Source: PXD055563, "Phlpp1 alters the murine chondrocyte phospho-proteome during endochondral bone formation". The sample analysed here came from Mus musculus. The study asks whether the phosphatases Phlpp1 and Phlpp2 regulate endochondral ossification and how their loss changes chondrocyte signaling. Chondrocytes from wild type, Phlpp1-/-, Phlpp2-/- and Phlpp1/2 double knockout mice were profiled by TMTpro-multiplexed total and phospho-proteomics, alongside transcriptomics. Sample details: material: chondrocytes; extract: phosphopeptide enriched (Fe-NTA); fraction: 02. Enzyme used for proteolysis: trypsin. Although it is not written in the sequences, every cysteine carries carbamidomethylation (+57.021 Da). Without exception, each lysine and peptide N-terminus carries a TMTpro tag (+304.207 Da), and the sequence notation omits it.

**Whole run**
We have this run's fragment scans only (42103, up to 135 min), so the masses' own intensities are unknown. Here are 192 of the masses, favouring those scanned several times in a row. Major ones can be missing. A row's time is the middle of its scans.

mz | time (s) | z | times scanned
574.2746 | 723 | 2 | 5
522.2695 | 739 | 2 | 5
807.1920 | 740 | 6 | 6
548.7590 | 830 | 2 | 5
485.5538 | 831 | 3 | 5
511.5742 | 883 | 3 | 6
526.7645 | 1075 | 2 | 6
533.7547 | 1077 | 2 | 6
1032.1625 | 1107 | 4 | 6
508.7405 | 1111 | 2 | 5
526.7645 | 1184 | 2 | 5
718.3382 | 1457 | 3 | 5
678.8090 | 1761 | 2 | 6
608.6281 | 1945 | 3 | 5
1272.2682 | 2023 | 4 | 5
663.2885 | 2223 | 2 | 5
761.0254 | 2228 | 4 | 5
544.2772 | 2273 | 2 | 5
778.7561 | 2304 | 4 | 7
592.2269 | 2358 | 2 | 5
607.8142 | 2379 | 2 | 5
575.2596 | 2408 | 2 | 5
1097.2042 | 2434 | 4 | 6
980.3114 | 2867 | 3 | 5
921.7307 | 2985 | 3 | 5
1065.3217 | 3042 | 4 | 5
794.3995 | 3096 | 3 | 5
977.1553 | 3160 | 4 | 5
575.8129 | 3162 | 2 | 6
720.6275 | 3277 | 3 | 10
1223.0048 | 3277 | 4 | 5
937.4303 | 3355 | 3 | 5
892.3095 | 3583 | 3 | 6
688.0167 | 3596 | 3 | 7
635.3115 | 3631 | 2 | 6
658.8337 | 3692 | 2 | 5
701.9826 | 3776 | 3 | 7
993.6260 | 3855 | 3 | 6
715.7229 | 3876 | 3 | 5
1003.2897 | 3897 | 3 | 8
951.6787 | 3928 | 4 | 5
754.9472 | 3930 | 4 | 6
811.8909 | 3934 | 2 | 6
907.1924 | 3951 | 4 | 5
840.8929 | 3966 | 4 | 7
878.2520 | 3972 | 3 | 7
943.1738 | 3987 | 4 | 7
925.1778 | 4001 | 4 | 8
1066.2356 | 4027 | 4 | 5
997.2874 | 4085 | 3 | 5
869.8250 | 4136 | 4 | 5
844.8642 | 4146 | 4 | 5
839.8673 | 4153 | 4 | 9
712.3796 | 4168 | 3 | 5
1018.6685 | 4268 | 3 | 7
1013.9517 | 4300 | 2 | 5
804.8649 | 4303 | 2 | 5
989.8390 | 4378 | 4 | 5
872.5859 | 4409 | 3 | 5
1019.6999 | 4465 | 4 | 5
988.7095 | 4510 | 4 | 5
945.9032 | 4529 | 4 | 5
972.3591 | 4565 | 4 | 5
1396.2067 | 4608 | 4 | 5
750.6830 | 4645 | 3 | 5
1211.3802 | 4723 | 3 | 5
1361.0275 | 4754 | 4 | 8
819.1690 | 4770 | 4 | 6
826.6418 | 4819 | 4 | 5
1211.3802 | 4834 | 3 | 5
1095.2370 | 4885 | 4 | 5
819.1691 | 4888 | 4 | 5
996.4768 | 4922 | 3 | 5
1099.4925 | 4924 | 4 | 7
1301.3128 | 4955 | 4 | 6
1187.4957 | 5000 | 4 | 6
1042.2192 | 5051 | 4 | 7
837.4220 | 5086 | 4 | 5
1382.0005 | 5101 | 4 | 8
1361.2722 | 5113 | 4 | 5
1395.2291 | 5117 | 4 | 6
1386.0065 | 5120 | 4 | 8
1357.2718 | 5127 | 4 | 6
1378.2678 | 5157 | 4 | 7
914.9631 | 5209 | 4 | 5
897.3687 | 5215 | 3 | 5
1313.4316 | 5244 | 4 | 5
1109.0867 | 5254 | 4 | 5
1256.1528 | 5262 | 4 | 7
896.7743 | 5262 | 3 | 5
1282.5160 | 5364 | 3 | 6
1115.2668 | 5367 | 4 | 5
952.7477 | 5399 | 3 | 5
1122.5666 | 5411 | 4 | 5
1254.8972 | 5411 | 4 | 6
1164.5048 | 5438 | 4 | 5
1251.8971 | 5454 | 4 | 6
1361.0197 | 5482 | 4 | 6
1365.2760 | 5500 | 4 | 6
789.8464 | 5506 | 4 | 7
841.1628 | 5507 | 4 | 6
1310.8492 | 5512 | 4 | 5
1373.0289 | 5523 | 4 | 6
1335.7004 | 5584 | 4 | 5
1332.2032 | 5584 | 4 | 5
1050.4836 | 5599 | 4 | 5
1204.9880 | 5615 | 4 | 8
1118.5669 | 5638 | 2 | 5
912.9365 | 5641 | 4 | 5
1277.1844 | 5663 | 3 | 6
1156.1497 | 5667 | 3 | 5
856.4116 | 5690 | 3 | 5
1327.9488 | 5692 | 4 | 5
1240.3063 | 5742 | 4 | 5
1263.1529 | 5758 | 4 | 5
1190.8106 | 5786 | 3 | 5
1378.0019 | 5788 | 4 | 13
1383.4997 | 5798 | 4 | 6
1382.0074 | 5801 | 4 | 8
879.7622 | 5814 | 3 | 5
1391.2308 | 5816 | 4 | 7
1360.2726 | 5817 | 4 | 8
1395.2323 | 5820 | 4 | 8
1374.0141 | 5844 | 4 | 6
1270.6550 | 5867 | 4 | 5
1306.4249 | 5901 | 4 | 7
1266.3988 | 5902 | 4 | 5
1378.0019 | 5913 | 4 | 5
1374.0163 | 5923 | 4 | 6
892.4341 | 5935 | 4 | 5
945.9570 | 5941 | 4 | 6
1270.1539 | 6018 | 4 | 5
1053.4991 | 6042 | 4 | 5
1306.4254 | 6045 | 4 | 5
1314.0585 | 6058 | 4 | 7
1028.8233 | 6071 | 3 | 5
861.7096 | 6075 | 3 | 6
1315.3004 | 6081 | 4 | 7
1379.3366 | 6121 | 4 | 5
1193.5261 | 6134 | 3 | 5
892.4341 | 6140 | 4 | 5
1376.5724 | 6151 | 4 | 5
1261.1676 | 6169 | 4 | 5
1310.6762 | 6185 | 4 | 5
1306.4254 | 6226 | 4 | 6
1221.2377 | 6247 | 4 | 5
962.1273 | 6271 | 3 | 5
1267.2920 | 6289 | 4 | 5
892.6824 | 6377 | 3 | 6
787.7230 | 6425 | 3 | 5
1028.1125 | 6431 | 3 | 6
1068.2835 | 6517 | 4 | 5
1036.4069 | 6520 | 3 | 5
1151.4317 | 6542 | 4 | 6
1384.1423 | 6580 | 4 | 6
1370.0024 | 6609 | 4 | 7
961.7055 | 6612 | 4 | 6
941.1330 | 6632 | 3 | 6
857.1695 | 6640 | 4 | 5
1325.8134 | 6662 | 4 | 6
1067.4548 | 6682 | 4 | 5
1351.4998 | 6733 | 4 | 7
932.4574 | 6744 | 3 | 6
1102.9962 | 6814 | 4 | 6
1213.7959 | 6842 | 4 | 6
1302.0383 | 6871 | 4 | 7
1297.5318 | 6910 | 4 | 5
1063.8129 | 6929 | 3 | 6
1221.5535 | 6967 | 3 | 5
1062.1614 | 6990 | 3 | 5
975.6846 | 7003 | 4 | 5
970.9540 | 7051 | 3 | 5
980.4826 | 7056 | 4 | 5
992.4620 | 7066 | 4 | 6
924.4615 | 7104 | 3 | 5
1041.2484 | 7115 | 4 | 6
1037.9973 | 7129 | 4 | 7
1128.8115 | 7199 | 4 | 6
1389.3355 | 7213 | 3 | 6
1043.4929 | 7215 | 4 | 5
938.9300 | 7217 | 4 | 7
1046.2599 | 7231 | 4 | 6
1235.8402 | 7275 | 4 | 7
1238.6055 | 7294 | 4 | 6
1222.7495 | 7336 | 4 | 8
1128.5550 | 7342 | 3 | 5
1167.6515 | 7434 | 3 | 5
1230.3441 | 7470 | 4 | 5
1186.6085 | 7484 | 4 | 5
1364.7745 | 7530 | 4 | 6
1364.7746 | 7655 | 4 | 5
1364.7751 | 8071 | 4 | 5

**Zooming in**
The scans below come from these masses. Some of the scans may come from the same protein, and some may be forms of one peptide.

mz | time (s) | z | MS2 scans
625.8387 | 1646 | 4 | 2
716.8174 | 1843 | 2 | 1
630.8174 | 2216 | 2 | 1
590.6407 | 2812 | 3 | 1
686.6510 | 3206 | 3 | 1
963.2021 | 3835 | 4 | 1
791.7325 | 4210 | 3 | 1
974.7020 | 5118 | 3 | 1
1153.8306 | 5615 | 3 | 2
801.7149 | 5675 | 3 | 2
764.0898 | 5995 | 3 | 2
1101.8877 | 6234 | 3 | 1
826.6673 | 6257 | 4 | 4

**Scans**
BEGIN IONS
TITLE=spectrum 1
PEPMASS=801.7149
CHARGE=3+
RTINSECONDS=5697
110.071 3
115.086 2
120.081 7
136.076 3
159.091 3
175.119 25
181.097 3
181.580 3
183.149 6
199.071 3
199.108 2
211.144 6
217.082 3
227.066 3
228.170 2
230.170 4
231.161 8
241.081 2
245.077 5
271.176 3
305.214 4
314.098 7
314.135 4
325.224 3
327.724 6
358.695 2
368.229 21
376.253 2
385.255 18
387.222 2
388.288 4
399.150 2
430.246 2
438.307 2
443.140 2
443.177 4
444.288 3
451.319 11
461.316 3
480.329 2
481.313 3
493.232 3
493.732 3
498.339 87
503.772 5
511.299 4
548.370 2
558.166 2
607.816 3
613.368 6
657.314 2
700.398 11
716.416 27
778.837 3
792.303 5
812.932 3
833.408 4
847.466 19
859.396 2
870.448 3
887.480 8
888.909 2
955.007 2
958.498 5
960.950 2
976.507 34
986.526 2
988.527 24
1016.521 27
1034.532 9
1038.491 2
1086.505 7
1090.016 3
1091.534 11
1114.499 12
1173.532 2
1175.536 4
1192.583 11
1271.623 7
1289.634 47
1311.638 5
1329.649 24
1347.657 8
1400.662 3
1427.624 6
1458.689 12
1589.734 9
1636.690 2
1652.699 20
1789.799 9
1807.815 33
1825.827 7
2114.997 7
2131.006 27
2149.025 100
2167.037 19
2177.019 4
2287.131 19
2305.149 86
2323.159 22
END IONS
Ions assigned: 120.081 [immonium F]; 159.091 [immonium W]; 175.119 [y1]; 181.097 [internal-PT-H2O]; 183.149 [internal-LP-CO]; 199.071 [internal-TD-H2O]; 199.108 [internal-PT]; 211.144 [internal-LP]; 217.082 [internal-TD]; 227.066 [internal-DE-H2O]; 231.161 [b1++]; 245.077 [internal-DE]; 271.176 [y2-NH3]; 305.214 [intact tag]; 314.135 [internal-PTD]; 368.229 [y3-NH3]; 385.255 [y3]; 387.222 [b4-H3PO4++]; 443.177 [internal-EPTD]; 461.316 [b1]; 480.329 [y4-H2O]; 481.313 [y4-NH3]; 493.232 [b5++]; 493.732 [b5++ isotope]; 498.339 [y4]; 607.816 [b8-H3PO4++]; 613.368 [y5]; 700.398 [y6]; 716.416 [b3-H3PO4]; 778.837 [b10++]; 847.466 [y7]; 887.480 [b5-H3PO4]; 958.498 [y8-H2O]; 960.950 [b14-H3PO4++]; 976.507 [y8]; 1016.521 [b6-H3PO4]; 1086.505 [a6]; 1091.534 [y9]; 1114.499 [b6]; 1192.583 [y10]; 1271.623 [y11-H2O]; 1289.634 [y11]; 1329.649 [b9-H3PO4]; 1400.662 [y12-H2O]; 1427.624 [b9]; 1458.689 [b10-H3PO4]; 1589.734 [y14]; 1807.815 [b13-H3PO4]
Match: RWS(+79.97)GNEPTDEFSDLPLR
Conf.: high
Protein: DISP complex protein LRCH3 (Lrch3, Q8BVU0)

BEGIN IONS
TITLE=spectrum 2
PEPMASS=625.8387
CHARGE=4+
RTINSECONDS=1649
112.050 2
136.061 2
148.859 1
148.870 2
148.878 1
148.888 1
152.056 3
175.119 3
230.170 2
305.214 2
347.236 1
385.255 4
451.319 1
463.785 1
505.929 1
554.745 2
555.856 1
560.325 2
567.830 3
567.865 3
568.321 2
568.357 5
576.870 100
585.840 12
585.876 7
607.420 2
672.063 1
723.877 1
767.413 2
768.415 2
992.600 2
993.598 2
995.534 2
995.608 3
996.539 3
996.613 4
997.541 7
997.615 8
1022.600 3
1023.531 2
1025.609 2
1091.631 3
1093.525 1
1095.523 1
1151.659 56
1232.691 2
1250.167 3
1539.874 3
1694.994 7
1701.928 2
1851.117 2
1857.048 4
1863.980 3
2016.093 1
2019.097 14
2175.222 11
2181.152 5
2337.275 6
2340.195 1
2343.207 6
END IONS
Ions assigned: -
Match: no peptide assigned

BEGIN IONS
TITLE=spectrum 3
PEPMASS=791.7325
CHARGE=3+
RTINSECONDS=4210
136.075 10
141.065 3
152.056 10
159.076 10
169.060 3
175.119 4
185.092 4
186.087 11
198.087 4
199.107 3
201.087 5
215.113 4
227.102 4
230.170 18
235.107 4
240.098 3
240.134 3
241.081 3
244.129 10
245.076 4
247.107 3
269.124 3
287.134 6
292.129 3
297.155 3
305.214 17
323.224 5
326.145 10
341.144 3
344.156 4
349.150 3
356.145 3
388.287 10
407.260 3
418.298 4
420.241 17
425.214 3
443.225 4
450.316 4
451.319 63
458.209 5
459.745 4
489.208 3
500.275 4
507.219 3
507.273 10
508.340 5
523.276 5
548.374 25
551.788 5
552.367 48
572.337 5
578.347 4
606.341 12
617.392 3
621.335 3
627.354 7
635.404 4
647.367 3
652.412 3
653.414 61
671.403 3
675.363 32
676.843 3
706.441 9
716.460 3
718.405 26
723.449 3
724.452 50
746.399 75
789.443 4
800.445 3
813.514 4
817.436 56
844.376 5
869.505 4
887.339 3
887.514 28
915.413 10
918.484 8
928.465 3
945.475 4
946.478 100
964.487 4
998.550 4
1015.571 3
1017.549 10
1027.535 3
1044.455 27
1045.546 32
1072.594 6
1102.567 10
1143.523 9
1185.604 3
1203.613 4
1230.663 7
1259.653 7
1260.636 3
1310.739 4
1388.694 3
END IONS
Ions assigned: 136.075 [immonium Y]; 141.065 [internal-GT-H2O]; 159.076 [internal-GT]; 186.087 [internal-GQ]; 201.087 [internal-AE]; 235.107 [internal-YA]; 269.124 [internal-TGQ-H2O]; 287.134 [internal-TGQ]; 292.129 [internal-QY]; 305.214 [intact tag]; 344.156 [internal-GTGQ]; 349.150 [internal-GQY]; 420.241 [b1]; 451.319 [y1]; 507.273 [b2]; 552.367 [y2]; 578.347 [a3]; 606.341 [b3]; 635.404 [y3-H2O]; 653.414 [y3]; 675.363 [b4-H3PO4]; 706.441 [y4-H2O]; 724.452 [y4]; 746.399 [b5-H3PO4]; 817.436 [b6-H3PO4]; 844.376 [b5]; 869.505 [y5-H2O]; 887.514 [y5]; 915.413 [b6]; 946.478 [b7-H3PO4]; 998.550 [y6-NH3]; 1015.571 [y6]; 1044.455 [b7]; 1045.546 [b8-H3PO4]; 1072.594 [y7]; 1102.567 [b9-H3PO4]; 1143.523 [b8]; 1203.613 [b10-H3PO4]; 1230.663 [y9]; 1260.636 [b11-H3PO4]; 1388.694 [b12-H3PO4]
Match: DSVS(+79.97)AAEVGTGQYATTK
Conf.: high
Protein: Band 4.1-like protein 3 (Epb41l3, Q9WV92)

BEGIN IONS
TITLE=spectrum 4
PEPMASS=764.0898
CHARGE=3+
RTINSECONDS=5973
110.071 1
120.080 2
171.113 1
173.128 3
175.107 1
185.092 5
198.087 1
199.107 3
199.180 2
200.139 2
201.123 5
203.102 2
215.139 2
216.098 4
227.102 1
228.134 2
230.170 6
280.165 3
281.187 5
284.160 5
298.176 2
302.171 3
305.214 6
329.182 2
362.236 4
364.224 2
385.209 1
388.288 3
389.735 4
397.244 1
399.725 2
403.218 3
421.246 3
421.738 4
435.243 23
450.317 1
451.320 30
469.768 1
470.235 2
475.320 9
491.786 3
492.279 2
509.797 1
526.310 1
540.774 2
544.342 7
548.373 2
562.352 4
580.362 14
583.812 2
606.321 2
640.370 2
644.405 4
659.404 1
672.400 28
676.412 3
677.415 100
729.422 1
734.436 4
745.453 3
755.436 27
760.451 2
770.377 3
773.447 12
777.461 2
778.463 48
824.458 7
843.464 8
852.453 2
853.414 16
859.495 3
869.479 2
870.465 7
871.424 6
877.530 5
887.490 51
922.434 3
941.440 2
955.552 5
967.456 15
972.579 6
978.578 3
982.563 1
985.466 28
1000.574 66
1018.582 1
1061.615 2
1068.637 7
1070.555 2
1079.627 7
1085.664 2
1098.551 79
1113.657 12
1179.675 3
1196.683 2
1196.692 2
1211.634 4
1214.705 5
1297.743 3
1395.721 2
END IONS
Ions assigned: 171.113 [internal-TP-CO]; 173.128 [internal-TV-CO]; 175.107 [internal-TT-CO]; 185.092 [internal-TT-H2O]; 198.087 [internal-TN-H2O]; 199.107 [internal-TP]; 200.139 [internal-NL-CO]; 201.123 [internal-TV]; 203.102 [internal-TT]; 215.139 [internal-IT]; 216.098 [internal-TN]; 227.102 [internal-PE]; 228.134 [internal-NL]; 280.165 [internal-VTP-H2O]; 284.160 [internal-TTV-H2O]; 298.176 [internal-VTP]; 302.171 [internal-TTV]; 305.214 [intact tag]; 329.182 [internal-TNL]; 362.236 [b1]; 389.735 [y4++]; 403.218 [internal-TTVT]; 451.320 [y1]; 475.320 [b2]; 544.342 [b3-H3PO4]; 562.352 [y2-H2O]; 580.362 [y2]; 659.404 [y3-H2O]; 672.400 [b4-H3PO4]; 677.415 [y3]; 760.451 [y4-H2O]; 770.377 [b4]; 773.447 [b5-H3PO4]; 778.463 [y4]; 853.414 [b5-H2O]; 871.424 [b5]; 877.530 [y5]; 887.490 [b6-H3PO4]; 967.456 [b6-H2O]; 978.578 [y6]; 985.466 [b6]; 1000.574 [b7-H3PO4]; 1061.615 [y7-H2O]; 1070.555 [a7]; 1079.627 [y7]; 1098.551 [b7]; 1113.657 [b8-H3PO4]; 1211.634 [b8]; 1214.705 [b9-H3PO4]; 1395.721 [b10-H2O]
Match: GIS(+79.97)QTNLITTVTPEK
Conf.: high
Protein: Band 4.1-like protein 3 (Epb41l3, Q9WV92)

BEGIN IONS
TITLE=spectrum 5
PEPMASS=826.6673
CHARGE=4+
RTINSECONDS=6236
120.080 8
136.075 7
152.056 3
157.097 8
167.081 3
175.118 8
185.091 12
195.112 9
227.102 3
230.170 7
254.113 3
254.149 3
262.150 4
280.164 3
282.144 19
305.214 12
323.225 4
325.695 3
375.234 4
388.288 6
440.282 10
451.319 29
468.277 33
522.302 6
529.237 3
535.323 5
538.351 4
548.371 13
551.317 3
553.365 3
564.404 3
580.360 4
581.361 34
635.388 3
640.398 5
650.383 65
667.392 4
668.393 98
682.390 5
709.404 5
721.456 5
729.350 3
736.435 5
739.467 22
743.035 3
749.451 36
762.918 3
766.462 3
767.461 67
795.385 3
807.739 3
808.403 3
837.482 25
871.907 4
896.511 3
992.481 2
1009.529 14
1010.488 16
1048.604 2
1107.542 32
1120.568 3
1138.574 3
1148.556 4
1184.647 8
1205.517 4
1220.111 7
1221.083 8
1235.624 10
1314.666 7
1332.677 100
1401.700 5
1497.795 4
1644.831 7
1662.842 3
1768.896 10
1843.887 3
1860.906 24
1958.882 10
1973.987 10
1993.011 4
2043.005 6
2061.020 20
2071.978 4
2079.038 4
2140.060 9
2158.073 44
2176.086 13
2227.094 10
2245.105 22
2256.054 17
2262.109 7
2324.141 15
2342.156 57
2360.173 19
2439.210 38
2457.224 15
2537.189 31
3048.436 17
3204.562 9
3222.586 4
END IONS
Ions assigned: 120.080 [immonium F]; 136.075 [immonium Y]; 157.097 [internal-PS-CO]; 167.081 [internal-PS-H2O]; 175.118 [y1]; 185.091 [internal-PS]; 195.112 [internal-PP]; 227.102 [internal-PE]; 262.150 [y2]; 282.144 [internal-PPS]; 305.214 [intact tag]; 375.234 [y3]; 440.282 [a1]; 468.277 [b1]; 522.302 [y4]; 553.365 [a2]; 581.361 [b2]; 635.388 [y5]; 640.398 [a3]; 650.383 [b3-H2O]; 668.393 [b3]; 736.435 [y6]; 739.467 [a4]; 749.451 [b4-H2O]; 767.461 [b4]; 837.482 [y7]; 871.907 [y15++]; 1009.529 [y9]; 1048.604 [b7]; 1120.568 [y10-H2O]; 1138.574 [y10]; 1220.111 [y23-H3PO4++]; 1235.624 [y11]; 1314.666 [y12-H2O]; 1332.677 [y12]; 1401.700 [y13-H3PO4]; 1644.831 [y15-H3PO4]; 1860.906 [y17-H3PO4]; 1958.882 [y17]; 1973.987 [y18-H3PO4]; 2061.020 [y19-H3PO4]; 2071.978 [y18]; 2158.073 [y20-H3PO4]; 2245.105 [y21-H3PO4]; 2256.054 [y20]; 2342.156 [y22-H3PO4]; 2439.210 [y23-H3PO4]; 2537.189 [y23]
Match: YLSVPPSPSISESRS(+79.97)PPEGDTTLFLSR
Conf.: fairly high
Protein: Death-inducer obliterator 1 (Dido1, Q8C9B9)

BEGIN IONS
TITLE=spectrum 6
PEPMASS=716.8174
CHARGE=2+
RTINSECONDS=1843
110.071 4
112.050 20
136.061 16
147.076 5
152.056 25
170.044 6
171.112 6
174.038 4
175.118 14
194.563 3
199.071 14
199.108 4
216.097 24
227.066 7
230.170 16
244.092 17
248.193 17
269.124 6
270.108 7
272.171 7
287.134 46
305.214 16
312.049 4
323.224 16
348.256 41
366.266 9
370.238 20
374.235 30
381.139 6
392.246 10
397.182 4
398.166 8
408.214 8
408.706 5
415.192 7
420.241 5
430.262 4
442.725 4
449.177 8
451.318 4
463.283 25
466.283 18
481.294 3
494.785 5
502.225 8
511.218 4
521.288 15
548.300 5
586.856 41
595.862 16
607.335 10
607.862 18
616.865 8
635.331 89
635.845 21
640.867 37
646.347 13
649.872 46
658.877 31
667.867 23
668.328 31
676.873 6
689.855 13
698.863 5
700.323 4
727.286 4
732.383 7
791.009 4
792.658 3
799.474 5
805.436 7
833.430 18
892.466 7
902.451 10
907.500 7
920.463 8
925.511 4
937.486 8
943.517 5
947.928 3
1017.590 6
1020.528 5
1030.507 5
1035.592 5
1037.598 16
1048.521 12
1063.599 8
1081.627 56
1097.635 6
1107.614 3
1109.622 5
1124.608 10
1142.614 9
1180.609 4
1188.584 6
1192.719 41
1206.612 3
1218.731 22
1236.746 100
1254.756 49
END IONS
Ions assigned: 147.076 [y1]; 216.097 [y2-H3PO4]; 287.134 [y3-H3PO4]; 305.214 [intact tag]; 392.246 [b1]; 415.192 [y4-H3PO4]; 502.225 [y5-H3PO4]; 521.288 [b2]; 607.335 [a3]; 635.331 [b3]; 700.323 [y7-H3PO4]; 732.383 [b4]; 805.436 [a5]; 833.430 [b5]; 892.466 [a6]; 902.451 [b6-H2O]; 920.463 [b6]; 1020.528 [a7]; 1030.507 [b7-H2O]; 1048.521 [b7]; 1188.584 [b9-H3PO4]
Match: SENPTSQAS(+79.97)Q
Conf.: high
Protein: LIM domain-binding protein 1 (Ldb1, P70662)

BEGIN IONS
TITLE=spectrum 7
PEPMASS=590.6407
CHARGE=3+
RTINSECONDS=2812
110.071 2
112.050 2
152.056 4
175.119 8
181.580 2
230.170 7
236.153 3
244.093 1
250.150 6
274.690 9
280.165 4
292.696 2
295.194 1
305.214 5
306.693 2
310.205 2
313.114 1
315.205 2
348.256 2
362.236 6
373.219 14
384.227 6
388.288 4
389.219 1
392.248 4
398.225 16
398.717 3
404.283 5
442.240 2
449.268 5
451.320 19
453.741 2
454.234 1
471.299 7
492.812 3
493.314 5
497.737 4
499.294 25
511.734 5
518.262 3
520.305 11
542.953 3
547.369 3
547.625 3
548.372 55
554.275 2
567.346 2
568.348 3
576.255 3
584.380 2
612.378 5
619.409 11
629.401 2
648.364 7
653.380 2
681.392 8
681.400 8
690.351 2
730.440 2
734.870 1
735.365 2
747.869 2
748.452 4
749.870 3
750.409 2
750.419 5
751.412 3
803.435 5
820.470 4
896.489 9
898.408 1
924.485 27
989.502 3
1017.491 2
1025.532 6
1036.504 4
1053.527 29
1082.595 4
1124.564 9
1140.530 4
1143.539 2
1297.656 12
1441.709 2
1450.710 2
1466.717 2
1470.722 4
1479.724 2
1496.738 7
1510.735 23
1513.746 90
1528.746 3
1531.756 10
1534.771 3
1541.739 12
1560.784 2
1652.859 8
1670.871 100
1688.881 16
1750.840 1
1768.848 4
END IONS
Ions assigned: 110.071 [immonium H]; 250.150 [b2++]; 274.690 [y2++]; 305.214 [intact tag]; 306.693 [b3++]; 310.205 [y3++]; 362.236 [b1]; 398.225 [b5-H3PO4++]; 451.320 [y1]; 471.299 [a2]; 499.294 [b2]; 511.734 [b6++]; 548.372 [y2]; 576.255 [b7++]; 584.380 [a3]; 612.378 [b3]; 619.409 [y3]; 681.400 [b4-H3PO4]; 730.440 [y4-H2O]; 748.452 [y4]; 924.485 [b6-H3PO4]; 1053.527 [b7-H3PO4]; 1124.564 [b8-H3PO4]; 1140.530 [y7-H2O]
Match: GHLS(+79.97)NEEAPK
Conf.: high
Protein: Death-inducer obliterator 1 (Dido1, Q8C9B9)

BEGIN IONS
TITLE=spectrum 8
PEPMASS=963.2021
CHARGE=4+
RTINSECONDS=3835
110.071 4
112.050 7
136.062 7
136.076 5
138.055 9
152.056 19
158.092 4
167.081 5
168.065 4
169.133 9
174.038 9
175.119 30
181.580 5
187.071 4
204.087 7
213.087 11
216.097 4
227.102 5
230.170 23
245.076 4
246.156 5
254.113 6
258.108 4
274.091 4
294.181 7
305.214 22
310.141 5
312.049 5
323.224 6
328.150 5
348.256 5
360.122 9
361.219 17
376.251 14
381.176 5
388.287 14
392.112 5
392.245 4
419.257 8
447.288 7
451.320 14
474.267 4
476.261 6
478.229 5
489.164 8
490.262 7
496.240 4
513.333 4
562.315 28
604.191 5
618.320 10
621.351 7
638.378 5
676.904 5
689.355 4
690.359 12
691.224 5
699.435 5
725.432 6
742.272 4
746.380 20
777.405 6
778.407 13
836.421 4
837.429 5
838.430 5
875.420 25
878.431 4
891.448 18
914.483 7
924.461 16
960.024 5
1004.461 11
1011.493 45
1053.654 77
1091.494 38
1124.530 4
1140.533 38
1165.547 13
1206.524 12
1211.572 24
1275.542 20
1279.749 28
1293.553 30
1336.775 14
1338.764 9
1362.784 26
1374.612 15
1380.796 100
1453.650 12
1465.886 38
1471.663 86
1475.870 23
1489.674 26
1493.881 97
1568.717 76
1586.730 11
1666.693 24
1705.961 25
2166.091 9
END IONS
Ions assigned: 158.092 [y1-NH3]; 175.119 [y1]; 213.087 [internal-PD]; 227.102 [internal-PE]; 245.076 [internal-ED]; 258.108 [internal-EQ]; 294.181 [internal-PPV]; 305.214 [intact tag]; 310.141 [internal-PET-H2O]; 328.150 [internal-PET]; 360.122 [internal-PDM(+15.99)]; 361.219 [y3]; 392.112 [internal-DM(+15.99)E]; 419.257 [b1]; 489.164 [internal-PDM(+15.99)E]; 490.262 [y4]; 496.240 [internal-PPVSD]; 604.191 [internal-PDM(+15.99)ED]; 618.320 [y5]; 621.351 [b3]; 746.380 [y6]; 875.420 [y7]; 1004.461 [y8]; 1053.654 [b4]; 1091.494 [y9]; 1206.524 [y10]; 1275.542 [y11-H2O]; 1279.749 [b6]; 1293.553 [y11]; 1362.784 [b7-H2O]; 1374.612 [y12-H2O]; 1380.796 [b7]; 1465.886 [a8]; 1471.663 [y13-H2O]; 1475.870 [b8-H2O]; 1489.674 [y13]; 1493.881 [b8]; 1568.717 [y14-H2O]; 1586.730 [y14]; 1705.961 [b10]; 2166.091 [b14-H3PO4]
Match: NTTKPETIPDM(+15.99)EDS(+79.97)PPVSDSEEQQESVR
Conf.: medium
Lower-ranked matches: NTTKPETIPDM(+15.99)EDSPPVS(+79.97)DSEEQQESVR (very low)
The doubt is over which residue is modified.
Protein: Death-inducer obliterator 1 (Dido1, Q8C9B9)

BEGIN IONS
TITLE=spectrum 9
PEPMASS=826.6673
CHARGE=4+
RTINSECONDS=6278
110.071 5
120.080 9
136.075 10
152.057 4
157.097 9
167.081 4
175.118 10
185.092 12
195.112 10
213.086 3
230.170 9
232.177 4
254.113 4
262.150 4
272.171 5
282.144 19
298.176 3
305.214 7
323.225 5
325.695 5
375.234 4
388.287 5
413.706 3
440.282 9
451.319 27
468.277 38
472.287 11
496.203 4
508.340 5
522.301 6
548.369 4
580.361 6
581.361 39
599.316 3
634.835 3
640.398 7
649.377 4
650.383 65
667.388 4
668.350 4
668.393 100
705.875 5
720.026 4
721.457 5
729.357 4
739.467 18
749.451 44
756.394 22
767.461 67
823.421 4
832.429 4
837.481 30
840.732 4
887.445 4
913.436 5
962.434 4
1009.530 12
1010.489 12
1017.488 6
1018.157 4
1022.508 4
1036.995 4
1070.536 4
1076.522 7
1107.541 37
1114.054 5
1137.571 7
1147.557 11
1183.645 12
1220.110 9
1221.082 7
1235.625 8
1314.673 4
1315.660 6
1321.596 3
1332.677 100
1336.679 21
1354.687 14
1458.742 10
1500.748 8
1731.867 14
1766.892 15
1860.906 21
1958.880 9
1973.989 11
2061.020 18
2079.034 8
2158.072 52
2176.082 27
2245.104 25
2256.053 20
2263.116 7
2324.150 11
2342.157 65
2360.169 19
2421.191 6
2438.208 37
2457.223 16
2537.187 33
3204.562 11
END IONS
Same precursor as scan 5. Recurring here: that scan's y4, y7, y9, y11, y12, y17, y20 and y23.
Ions assigned: 120.080 [immonium F]; 136.075 [immonium Y]; 157.097 [internal-PS-CO]; 167.081 [internal-PS-H2O]; 175.118 [y1]; 185.092 [internal-PS]; 195.112 [internal-PP]; 262.150 [y2]; 282.144 [internal-PPS]; 298.176 [internal-PSI]; 305.214 [intact tag]; 375.234 [y3]; 440.282 [a1]; 468.277 [b1]; 496.203 [internal-PPEGD]; 522.301 [y4]; 581.361 [b2]; 640.398 [a3]; 650.383 [b3-H2O]; 668.393 [b3]; 739.467 [a4]; 749.451 [b4-H2O]; 767.461 [b4]; 837.481 [y7]; 887.445 [y16-H3PO4++]; 1009.530 [y9]; 1220.110 [y23-H3PO4++]; 1235.625 [y11]; 1314.673 [y12-H2O]; 1315.660 [y12-NH3]; 1332.677 [y12]; 1860.906 [y17-H3PO4]; 1958.880 [y17]; 1973.989 [y18-H3PO4]; 2061.020 [y19-H3PO4]; 2158.072 [y20-H3PO4]; 2245.104 [y21-H3PO4]; 2256.053 [y20]; 2342.157 [y22-H3PO4]; 2537.187 [y23]
Match: YLSVPPSPSISESRS(+79.97)PPEGDTTLFLSR
Conf.: medium
Lower-ranked matches: YLSVPPSPSISES(+79.97)RSPPEGDTTLFLSR (very low); YLSVPPS(+79.97)PSISESRSPPEGDTTLFLSR (very low)
The doubt is over which residue is modified.
Protein: Death-inducer obliterator 1 (Dido1, Q8C9B9)

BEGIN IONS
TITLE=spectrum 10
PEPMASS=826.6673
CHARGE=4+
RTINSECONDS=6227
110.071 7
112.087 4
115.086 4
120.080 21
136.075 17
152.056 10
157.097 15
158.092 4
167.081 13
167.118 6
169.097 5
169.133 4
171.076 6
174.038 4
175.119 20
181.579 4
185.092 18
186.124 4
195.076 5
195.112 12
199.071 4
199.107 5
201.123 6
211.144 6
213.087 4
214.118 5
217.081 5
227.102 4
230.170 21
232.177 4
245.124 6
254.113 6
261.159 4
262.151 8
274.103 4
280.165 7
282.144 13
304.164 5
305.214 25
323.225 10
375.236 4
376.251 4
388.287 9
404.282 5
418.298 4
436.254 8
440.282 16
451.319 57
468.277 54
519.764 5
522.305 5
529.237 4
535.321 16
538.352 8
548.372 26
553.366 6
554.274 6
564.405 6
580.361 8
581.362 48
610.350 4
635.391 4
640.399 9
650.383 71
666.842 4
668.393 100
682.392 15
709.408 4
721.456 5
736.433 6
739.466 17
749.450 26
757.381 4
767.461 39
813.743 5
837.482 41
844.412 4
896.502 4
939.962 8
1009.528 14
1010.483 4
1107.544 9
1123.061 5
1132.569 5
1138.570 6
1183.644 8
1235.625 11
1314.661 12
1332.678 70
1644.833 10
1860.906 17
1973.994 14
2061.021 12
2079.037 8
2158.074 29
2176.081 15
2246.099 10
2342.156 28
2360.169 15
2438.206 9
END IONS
Same precursor as scan 5 and at about the same time. A modification may sit on another residue here, which would move the fragments between the two sites. The peaks in common include that scan's y4, y5, y6, y7, y9, y10, y11 and y12.
Ions assigned: 112.087 [immonium R-NH3]; 120.080 [immonium F]; 136.075 [immonium Y]; 157.097 [internal-PS-CO]; 158.092 [y1-NH3]; 167.081 [internal-PS-H2O]; 167.118 [internal-PP-CO]; 175.119 [y1]; 185.092 [internal-PS]; 195.112 [internal-PP]; 199.071 [internal-SE-H2O]; 199.107 [internal-PE-CO]; 201.123 [internal-LS]; 217.081 [internal-SE]; 227.102 [internal-PE]; 245.124 [y2-NH3]; 261.159 [internal-LF]; 262.151 [y2]; 274.103 [internal-GDT]; 282.144 [internal-SPP]; 305.214 [intact tag]; 375.236 [y3]; 440.282 [a1]; 468.277 [b1]; 522.305 [y4]; 553.366 [a2]; 581.362 [b2]; 635.391 [y5]; 640.399 [a3]; 650.383 [b3-H2O]; 666.842 [y12++]; 668.393 [b3]; 736.433 [y6]; 739.466 [a4]; 749.450 [b4-H2O]; 767.461 [b4]; 837.482 [y7]; 939.962 [y17++]; 1009.528 [y9]; 1123.061 [y21-H3PO4++]; 1138.570 [y10]; 1235.625 [y11]; 1314.661 [y12-H2O]; 1332.678 [y12]; 1644.833 [y15-H2O]; 1860.906 [y17-H2O]; 1973.994 [y18-H2O]; 2061.021 [y19-H2O]; 2079.037 [y19]; 2158.074 [y20-H2O]; 2176.081 [y20]; 2342.156 [y22-H3PO4]
Match: YLSVPPS(+79.97)PSISESRSPPEGDTTLFLSR
Conf.: fairly high
Lower-ranked matches: YLSVPPSPSISESRS(+79.97)PPEGDTTLFLSR (very low)
The doubt is over which residue is modified.
Protein: Death-inducer obliterator 1 (Dido1, Q8C9B9)

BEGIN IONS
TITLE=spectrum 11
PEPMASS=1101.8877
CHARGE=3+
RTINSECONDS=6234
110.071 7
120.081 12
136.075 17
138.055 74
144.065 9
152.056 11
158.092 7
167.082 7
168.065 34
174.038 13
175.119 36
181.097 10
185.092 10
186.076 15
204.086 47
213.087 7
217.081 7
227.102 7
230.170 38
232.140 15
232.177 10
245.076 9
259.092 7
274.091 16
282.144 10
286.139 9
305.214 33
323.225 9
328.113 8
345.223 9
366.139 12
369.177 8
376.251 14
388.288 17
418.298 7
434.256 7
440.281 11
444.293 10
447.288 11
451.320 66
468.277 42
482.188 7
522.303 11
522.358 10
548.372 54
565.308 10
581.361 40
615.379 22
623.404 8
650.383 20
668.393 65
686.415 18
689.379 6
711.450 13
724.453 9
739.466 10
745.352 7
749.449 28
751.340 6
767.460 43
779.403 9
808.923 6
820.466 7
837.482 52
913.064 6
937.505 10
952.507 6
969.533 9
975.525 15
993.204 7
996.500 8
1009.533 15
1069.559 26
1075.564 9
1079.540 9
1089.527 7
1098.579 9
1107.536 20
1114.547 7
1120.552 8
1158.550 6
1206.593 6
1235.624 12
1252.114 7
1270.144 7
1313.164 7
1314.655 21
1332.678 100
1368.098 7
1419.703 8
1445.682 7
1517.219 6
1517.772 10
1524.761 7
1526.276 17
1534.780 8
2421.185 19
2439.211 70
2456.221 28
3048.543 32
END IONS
Ions assigned: 120.081 [immonium F]; 136.075 [immonium Y]; 158.092 [y1-NH3]; 175.119 [y1]; 282.144 [internal-SPP]; 305.214 [intact tag]; 440.281 [a1]; 468.277 [b1]; 522.303 [y4]; 581.361 [b2]; 650.383 [b3-H2O]; 668.393 [b3]; 739.466 [a4]; 749.449 [b4-H2O]; 767.460 [b4]; 779.403 [y14-H2O++]; 837.482 [y7]; 937.505 [b15-H3PO4++]; 952.507 [y8]; 996.500 [y18++]; 1009.533 [y9]; 1079.540 [y20-H2O++]; 1120.552 [y10-H2O]; 1235.624 [y11]; 1313.164 [y25-H3PO4++]; 1332.678 [y12]; 1419.703 [y13]; 2439.211 [y23-H3PO4]
Match: YLSVPPS(+79.97)PSISESRSPPEGDTTLFLSR
Conf.: low
Lower-ranked matches: YLSVPPSPS(+79.97)ISESRSPPEGDTTLFLSR (very low); YLSVPPSPSISESRS(+79.97)PPEGDTTLFLSR (very low)
The doubt is over which residue is modified.
Protein: Death-inducer obliterator 1 (Dido1, Q8C9B9)

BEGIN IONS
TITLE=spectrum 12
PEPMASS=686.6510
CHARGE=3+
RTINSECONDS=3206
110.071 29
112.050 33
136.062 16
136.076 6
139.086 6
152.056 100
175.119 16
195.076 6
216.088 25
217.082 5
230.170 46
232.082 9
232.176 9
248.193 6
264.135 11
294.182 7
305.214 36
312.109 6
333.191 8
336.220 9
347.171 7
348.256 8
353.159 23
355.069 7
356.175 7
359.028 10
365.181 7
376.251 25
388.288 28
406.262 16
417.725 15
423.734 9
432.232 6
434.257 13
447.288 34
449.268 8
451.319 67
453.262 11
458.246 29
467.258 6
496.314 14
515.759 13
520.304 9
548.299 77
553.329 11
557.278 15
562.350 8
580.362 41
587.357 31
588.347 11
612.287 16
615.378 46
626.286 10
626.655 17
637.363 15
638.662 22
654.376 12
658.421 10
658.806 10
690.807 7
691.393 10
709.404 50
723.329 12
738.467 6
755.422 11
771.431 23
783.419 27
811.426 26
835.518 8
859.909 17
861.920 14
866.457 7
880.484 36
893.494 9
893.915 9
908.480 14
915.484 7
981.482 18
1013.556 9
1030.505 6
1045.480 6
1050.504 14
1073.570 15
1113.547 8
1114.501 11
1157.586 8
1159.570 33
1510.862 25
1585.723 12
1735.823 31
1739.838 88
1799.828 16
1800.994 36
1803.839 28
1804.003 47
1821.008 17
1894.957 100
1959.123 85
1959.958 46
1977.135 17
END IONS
Ions assigned: 110.071 [immonium H]; 305.214 [intact tag]; 406.262 [b1]; 423.734 [y4++]; 451.319 [y1]; 458.246 [y5-H3PO4++]; 515.759 [y6-H3PO4++]; 553.329 [b2]; 562.350 [y2-H2O]; 580.362 [y2]; 626.286 [b8-H3PO4++]; 654.376 [b3]; 690.807 [b9-H3PO4++]; 691.393 [y3-H2O]; 709.404 [y3]; 755.422 [a4]; 783.419 [b4]; 866.457 [b5-CH4SO]; 915.484 [y5-H3PO4]; 981.482 [b6-CH4SO]; 1030.505 [y6-H3PO4]; 1045.480 [b6]; 1114.501 [b7-H3PO4]
Match: TFTEM(+15.99)DS(+79.97)HEEK
Conf.: high
Protein: Coatomer subunit delta (Arcn1, Q5XJY5)

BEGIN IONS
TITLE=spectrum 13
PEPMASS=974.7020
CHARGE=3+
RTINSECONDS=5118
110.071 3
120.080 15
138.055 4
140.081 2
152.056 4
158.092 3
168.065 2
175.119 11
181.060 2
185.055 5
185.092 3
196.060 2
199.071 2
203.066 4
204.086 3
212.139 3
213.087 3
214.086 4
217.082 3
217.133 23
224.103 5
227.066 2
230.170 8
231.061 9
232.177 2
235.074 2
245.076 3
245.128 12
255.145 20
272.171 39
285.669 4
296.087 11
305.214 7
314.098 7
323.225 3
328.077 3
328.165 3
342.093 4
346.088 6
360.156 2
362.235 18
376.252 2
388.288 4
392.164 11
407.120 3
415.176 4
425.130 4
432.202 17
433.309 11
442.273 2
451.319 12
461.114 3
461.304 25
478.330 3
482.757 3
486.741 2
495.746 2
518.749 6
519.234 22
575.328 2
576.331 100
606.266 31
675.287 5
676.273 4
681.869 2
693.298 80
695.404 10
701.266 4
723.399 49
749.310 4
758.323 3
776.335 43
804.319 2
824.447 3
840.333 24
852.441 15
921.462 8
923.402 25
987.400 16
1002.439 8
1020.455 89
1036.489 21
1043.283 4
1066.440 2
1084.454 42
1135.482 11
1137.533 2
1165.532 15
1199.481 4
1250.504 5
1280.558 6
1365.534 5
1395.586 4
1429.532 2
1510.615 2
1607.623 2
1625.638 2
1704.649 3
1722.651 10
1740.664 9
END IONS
Ions assigned: 120.080 [immonium F]; 158.092 [y1-NH3]; 175.119 [y1]; 185.092 [internal-DP-CO]; 203.066 [internal-DD-CO]; 213.087 [internal-DP]; 217.082 [internal-DE-CO]; 217.133 [internal-PF-CO]; 227.066 [internal-DE-H2O]; 231.061 [internal-DD]; 235.074 [internal-M(+15.99)S]; 245.076 [internal-DE]; 245.128 [internal-PF]; 255.145 [y2-NH3]; 272.171 [y2]; 305.214 [intact tag]; 346.088 [internal-DDD]; 360.156 [internal-DPF]; 362.235 [b1]; 392.164 [internal-PFM(+15.99)]; 415.176 [y3-NH3]; 432.202 [y3]; 433.309 [a2]; 461.114 [internal-DDDD]; 461.304 [b2]; 519.234 [y4]; 576.331 [b3]; 606.266 [y5]; 675.287 [y6-H2O]; 676.273 [y6-NH3]; 693.298 [y6]; 695.404 [a4]; 723.399 [b4]; 776.335 [y7-CH4SO]; 824.447 [a5]; 840.333 [y7]; 852.441 [b5]; 921.462 [b6-H3PO4]; 923.402 [y8-CH4SO]; 987.400 [y8]; 1020.455 [y9-CH4SO]; 1036.489 [b7-H3PO4]; 1066.440 [y9-H2O]; 1084.454 [y9]; 1135.482 [y10-CH4SO]; 1165.532 [b8-H3PO4]; 1199.481 [y10]; 1250.504 [y11-CH4SO]; 1280.558 [b9-H3PO4]; 1365.534 [y12-CH4SO]; 1395.586 [b10-H3PO4]; 1429.532 [y12]; 1510.615 [b11-H3PO4]; 1625.638 [b12-H3PO4]; 1740.664 [b13-H3PO4]
Match: GVDFES(+79.97)DEDDDDDPFM(+15.99)SSSCPR
Conf.: high
Protein: Double-strand break repair protein MRE11 (Mre11, Q61216)

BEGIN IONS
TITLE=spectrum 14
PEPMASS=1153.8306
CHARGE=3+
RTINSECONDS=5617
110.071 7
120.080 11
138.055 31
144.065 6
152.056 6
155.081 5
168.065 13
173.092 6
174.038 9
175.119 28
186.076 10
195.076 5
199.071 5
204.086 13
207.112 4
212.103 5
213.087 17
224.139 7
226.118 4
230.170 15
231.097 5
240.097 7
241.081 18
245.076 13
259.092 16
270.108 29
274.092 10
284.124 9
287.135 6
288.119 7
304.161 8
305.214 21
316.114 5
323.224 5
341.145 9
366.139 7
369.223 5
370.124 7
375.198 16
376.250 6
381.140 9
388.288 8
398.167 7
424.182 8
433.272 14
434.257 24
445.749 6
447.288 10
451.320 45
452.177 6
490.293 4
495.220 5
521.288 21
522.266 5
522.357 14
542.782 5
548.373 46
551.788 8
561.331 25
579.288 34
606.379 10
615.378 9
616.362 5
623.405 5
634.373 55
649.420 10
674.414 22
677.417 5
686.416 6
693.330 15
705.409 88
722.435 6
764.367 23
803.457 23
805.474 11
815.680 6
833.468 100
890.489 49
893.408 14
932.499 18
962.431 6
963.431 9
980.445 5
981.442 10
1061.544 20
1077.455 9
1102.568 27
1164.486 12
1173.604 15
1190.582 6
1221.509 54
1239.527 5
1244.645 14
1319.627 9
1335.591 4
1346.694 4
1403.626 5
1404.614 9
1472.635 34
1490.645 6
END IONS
Ions assigned: 120.080 [immonium F]; 155.081 [internal-GP]; 173.092 [internal-AT]; 175.119 [y1]; 213.087 [internal-PD]; 245.076 [internal-DE]; 270.108 [internal-GPD]; 284.124 [internal-PDA]; 287.135 [y2-NH3]; 288.119 [internal-TAD]; 304.161 [y2]; 305.214 [intact tag]; 316.114 [internal-ADE]; 341.145 [internal-GPDA]; 375.198 [y3]; 398.167 [internal-QGPD]; 434.257 [b1]; 521.288 [b2]; 522.266 [y4]; 579.288 [y5]; 606.379 [a3]; 616.362 [b3-H2O]; 634.373 [b3]; 677.417 [a4]; 693.330 [y6]; 705.409 [b4]; 764.367 [y7]; 805.474 [a5]; 833.468 [b5]; 890.489 [b6]; 893.408 [y8]; 962.431 [y9-H3PO4]; 1077.455 [y10-H3PO4]; 1102.568 [b8]; 1164.486 [y11-H3PO4]; 1173.604 [b9]; 1221.509 [y12-H3PO4]; 1244.645 [b10]
Match: ESLAQGPDAATADELS(+79.97)SLGSDS(+79.97)EANGFAER
Conf.: very low
Lower-ranked matches: ESLAQGPDAATADELSS(+79.97)LGSDS(+79.97)EANGFAER (very low); ESLAQGPDAATADELS(+79.97)SLGS(+79.97)DSEANGFAER (very low); ESLAQGPDAATADELSS(+79.97)LGS(+79.97)DSEANGFAER (very low)
The doubt is over which residue is modified.
Protein: TBC1 domain family member 10A (Tbc1d10a, P58802)

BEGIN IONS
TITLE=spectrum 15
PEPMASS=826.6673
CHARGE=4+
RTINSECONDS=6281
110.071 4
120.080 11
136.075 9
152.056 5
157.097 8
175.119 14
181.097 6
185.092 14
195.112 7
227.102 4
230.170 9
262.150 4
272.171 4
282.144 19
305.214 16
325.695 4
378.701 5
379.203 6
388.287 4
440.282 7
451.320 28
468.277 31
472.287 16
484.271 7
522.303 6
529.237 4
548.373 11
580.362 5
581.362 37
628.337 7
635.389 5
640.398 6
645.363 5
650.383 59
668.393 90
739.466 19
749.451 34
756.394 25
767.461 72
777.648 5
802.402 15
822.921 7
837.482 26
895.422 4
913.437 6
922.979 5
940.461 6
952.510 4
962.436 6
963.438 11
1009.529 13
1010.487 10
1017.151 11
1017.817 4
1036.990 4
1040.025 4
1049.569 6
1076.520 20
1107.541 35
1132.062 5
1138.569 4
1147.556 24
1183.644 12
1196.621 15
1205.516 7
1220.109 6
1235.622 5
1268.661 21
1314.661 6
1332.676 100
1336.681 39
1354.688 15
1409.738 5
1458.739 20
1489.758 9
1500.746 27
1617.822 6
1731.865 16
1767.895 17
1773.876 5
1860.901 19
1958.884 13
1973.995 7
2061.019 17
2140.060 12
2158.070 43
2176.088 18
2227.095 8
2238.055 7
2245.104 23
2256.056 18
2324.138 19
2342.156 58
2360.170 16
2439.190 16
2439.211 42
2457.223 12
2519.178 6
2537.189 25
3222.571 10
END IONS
The same precursor as scan 5. Shared peaks include scan 5's y7, y9, y10, y11, y12, y17, y20 and y23.
Ions assigned: 120.080 [immonium F]; 136.075 [immonium Y]; 157.097 [internal-PS-CO]; 175.119 [y1]; 185.092 [internal-PS]; 195.112 [internal-PP]; 227.102 [internal-PE]; 262.150 [y2]; 282.144 [internal-PPS]; 305.214 [intact tag]; 440.282 [a1]; 468.277 [b1]; 522.303 [y4]; 581.362 [b2]; 635.389 [y5]; 640.398 [a3]; 650.383 [b3-H2O]; 668.393 [b3]; 739.466 [a4]; 749.451 [b4-H2O]; 767.461 [b4]; 822.921 [y15-H3PO4++]; 837.482 [y7]; 952.510 [y8]; 1009.529 [y9]; 1138.569 [y10]; 1220.109 [y23-H3PO4++]; 1235.622 [y11]; 1314.661 [y12-H2O]; 1332.676 [y12]; 1773.876 [y16-H3PO4]; 1860.901 [y17-H3PO4]; 1958.884 [y17]; 1973.995 [y18-H3PO4]; 2061.019 [y19-H3PO4]; 2158.070 [y20-H3PO4]; 2238.055 [y20-H2O]; 2245.104 [y21-H3PO4]; 2256.056 [y20]; 2342.156 [y22-H3PO4]; 2439.211 [y23-H3PO4]; 2519.178 [y23-H2O]; 2537.189 [y23]
Match: YLSVPPSPSISESRS(+79.97)PPEGDTTLFLSR
Conf.: medium
Lower-ranked matches: YLSVPPS(+79.97)PSISESRSPPEGDTTLFLSR (very low); YLSVPPSPSISES(+79.97)RSPPEGDTTLFLSR (very low)
The doubt is over which residue is modified.
Protein: Death-inducer obliterator 1 (Dido1, Q8C9B9)

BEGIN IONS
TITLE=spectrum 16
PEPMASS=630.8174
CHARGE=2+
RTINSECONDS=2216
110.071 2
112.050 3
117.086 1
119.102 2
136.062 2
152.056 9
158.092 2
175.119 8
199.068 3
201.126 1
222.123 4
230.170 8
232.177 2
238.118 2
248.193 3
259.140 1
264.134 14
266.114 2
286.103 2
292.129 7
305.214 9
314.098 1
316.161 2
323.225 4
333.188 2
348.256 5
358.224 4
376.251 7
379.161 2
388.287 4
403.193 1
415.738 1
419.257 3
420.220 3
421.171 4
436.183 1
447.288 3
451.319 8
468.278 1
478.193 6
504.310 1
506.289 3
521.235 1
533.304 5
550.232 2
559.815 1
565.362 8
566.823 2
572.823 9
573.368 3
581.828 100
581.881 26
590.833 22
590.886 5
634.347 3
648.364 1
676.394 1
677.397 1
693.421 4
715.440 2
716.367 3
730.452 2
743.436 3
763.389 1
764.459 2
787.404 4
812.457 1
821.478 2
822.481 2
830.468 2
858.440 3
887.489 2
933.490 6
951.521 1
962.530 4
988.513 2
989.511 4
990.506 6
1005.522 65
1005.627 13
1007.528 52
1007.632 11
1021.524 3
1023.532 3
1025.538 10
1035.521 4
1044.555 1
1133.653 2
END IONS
Ions assigned: 158.092 [y1-NH3]; 175.119 [y1]; 259.140 [y2-NH3]; 305.214 [intact tag]; 316.161 [y3-NH3]; 333.188 [y3]; 348.256 [a1]; 376.251 [b1]; 379.161 [y7++]; 403.193 [y4-NH3]; 420.220 [y4]; 447.288 [b2]; 504.310 [b3]; 533.304 [y5]; 581.828 [prec-H3PO4++]; 716.367 [y8-H3PO4]; 743.436 [b6-H3PO4]; 787.404 [y9-H3PO4]; 830.468 [b7-H3PO4]; 887.489 [b8-H3PO4]
Match: AAGGS(+79.97)LSGTR
Conf.: high
Protein: TBC1 domain family member 10A (Tbc1d10a, P58802)

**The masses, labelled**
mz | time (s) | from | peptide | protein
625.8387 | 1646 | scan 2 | unknown | -
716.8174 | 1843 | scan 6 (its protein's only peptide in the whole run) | SENPTSQAS(+79.97)Q | Ldb1 (rests on one peptide)
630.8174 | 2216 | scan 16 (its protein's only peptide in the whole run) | AAGGS(+79.97)LSGTR | Tbc1d10a (rests on one peptide)
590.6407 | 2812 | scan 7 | GHLS(+79.97)NEEAPK | Dido1
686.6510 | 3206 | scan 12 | TFTEM(+15.99)DS(+79.97)HEEK | Arcn1
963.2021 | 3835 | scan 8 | NTTKPETIPDM(+15.99)EDS(+79.97)PPVSDSEEQQESVR (site uncertain) | Dido1
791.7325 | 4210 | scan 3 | DSVS(+79.97)AAEVGTGQYATTK | Epb41l3
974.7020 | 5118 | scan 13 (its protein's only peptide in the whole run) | GVDFES(+79.97)DEDDDDDPFM(+15.99)SSSCPR | Mre11 (rests on one peptide)
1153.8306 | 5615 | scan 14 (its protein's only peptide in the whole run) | ESLAQGPDAATADELS(+79.97)SLGSDS(+79.97)EANGFAER (site uncertain) | Tbc1d10a (rests on one peptide)
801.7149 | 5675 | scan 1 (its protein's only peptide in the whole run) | RWS(+79.97)GNEPTDEFSDLPLR | Lrch3 (rests on one peptide)
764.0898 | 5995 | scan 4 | GIS(+79.97)QTNLITTVTPEK | Epb41l3
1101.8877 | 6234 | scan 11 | YLSVPPS(+79.97)PSISESRSPPEGDTTLFLSR (site uncertain) | Dido1
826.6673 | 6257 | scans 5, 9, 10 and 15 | YLSVPPSPSISESRS(+79.97)PPEGDTTLFLSR | Dido1

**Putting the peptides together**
- Scans 3 and 4: 2 peptides of Band 4.1-like protein 3 (Epb41l3, Q9WV92). These scans cover residues 467-498 of its 929 residues.
- Scans 5, 7, 8, 9, 10, 11 and 15: 3 peptides of Death-inducer obliterator 1 (Dido1, Q8C9B9). These scans cover residues 5-14, 789-816 and 1021-1047 of its 2256 residues.
- Scans 14 and 16: 2 peptides of TBC1 domain family member 10A (Tbc1d10a, P58802). These scans cover residues 14-53 of its 500 residues.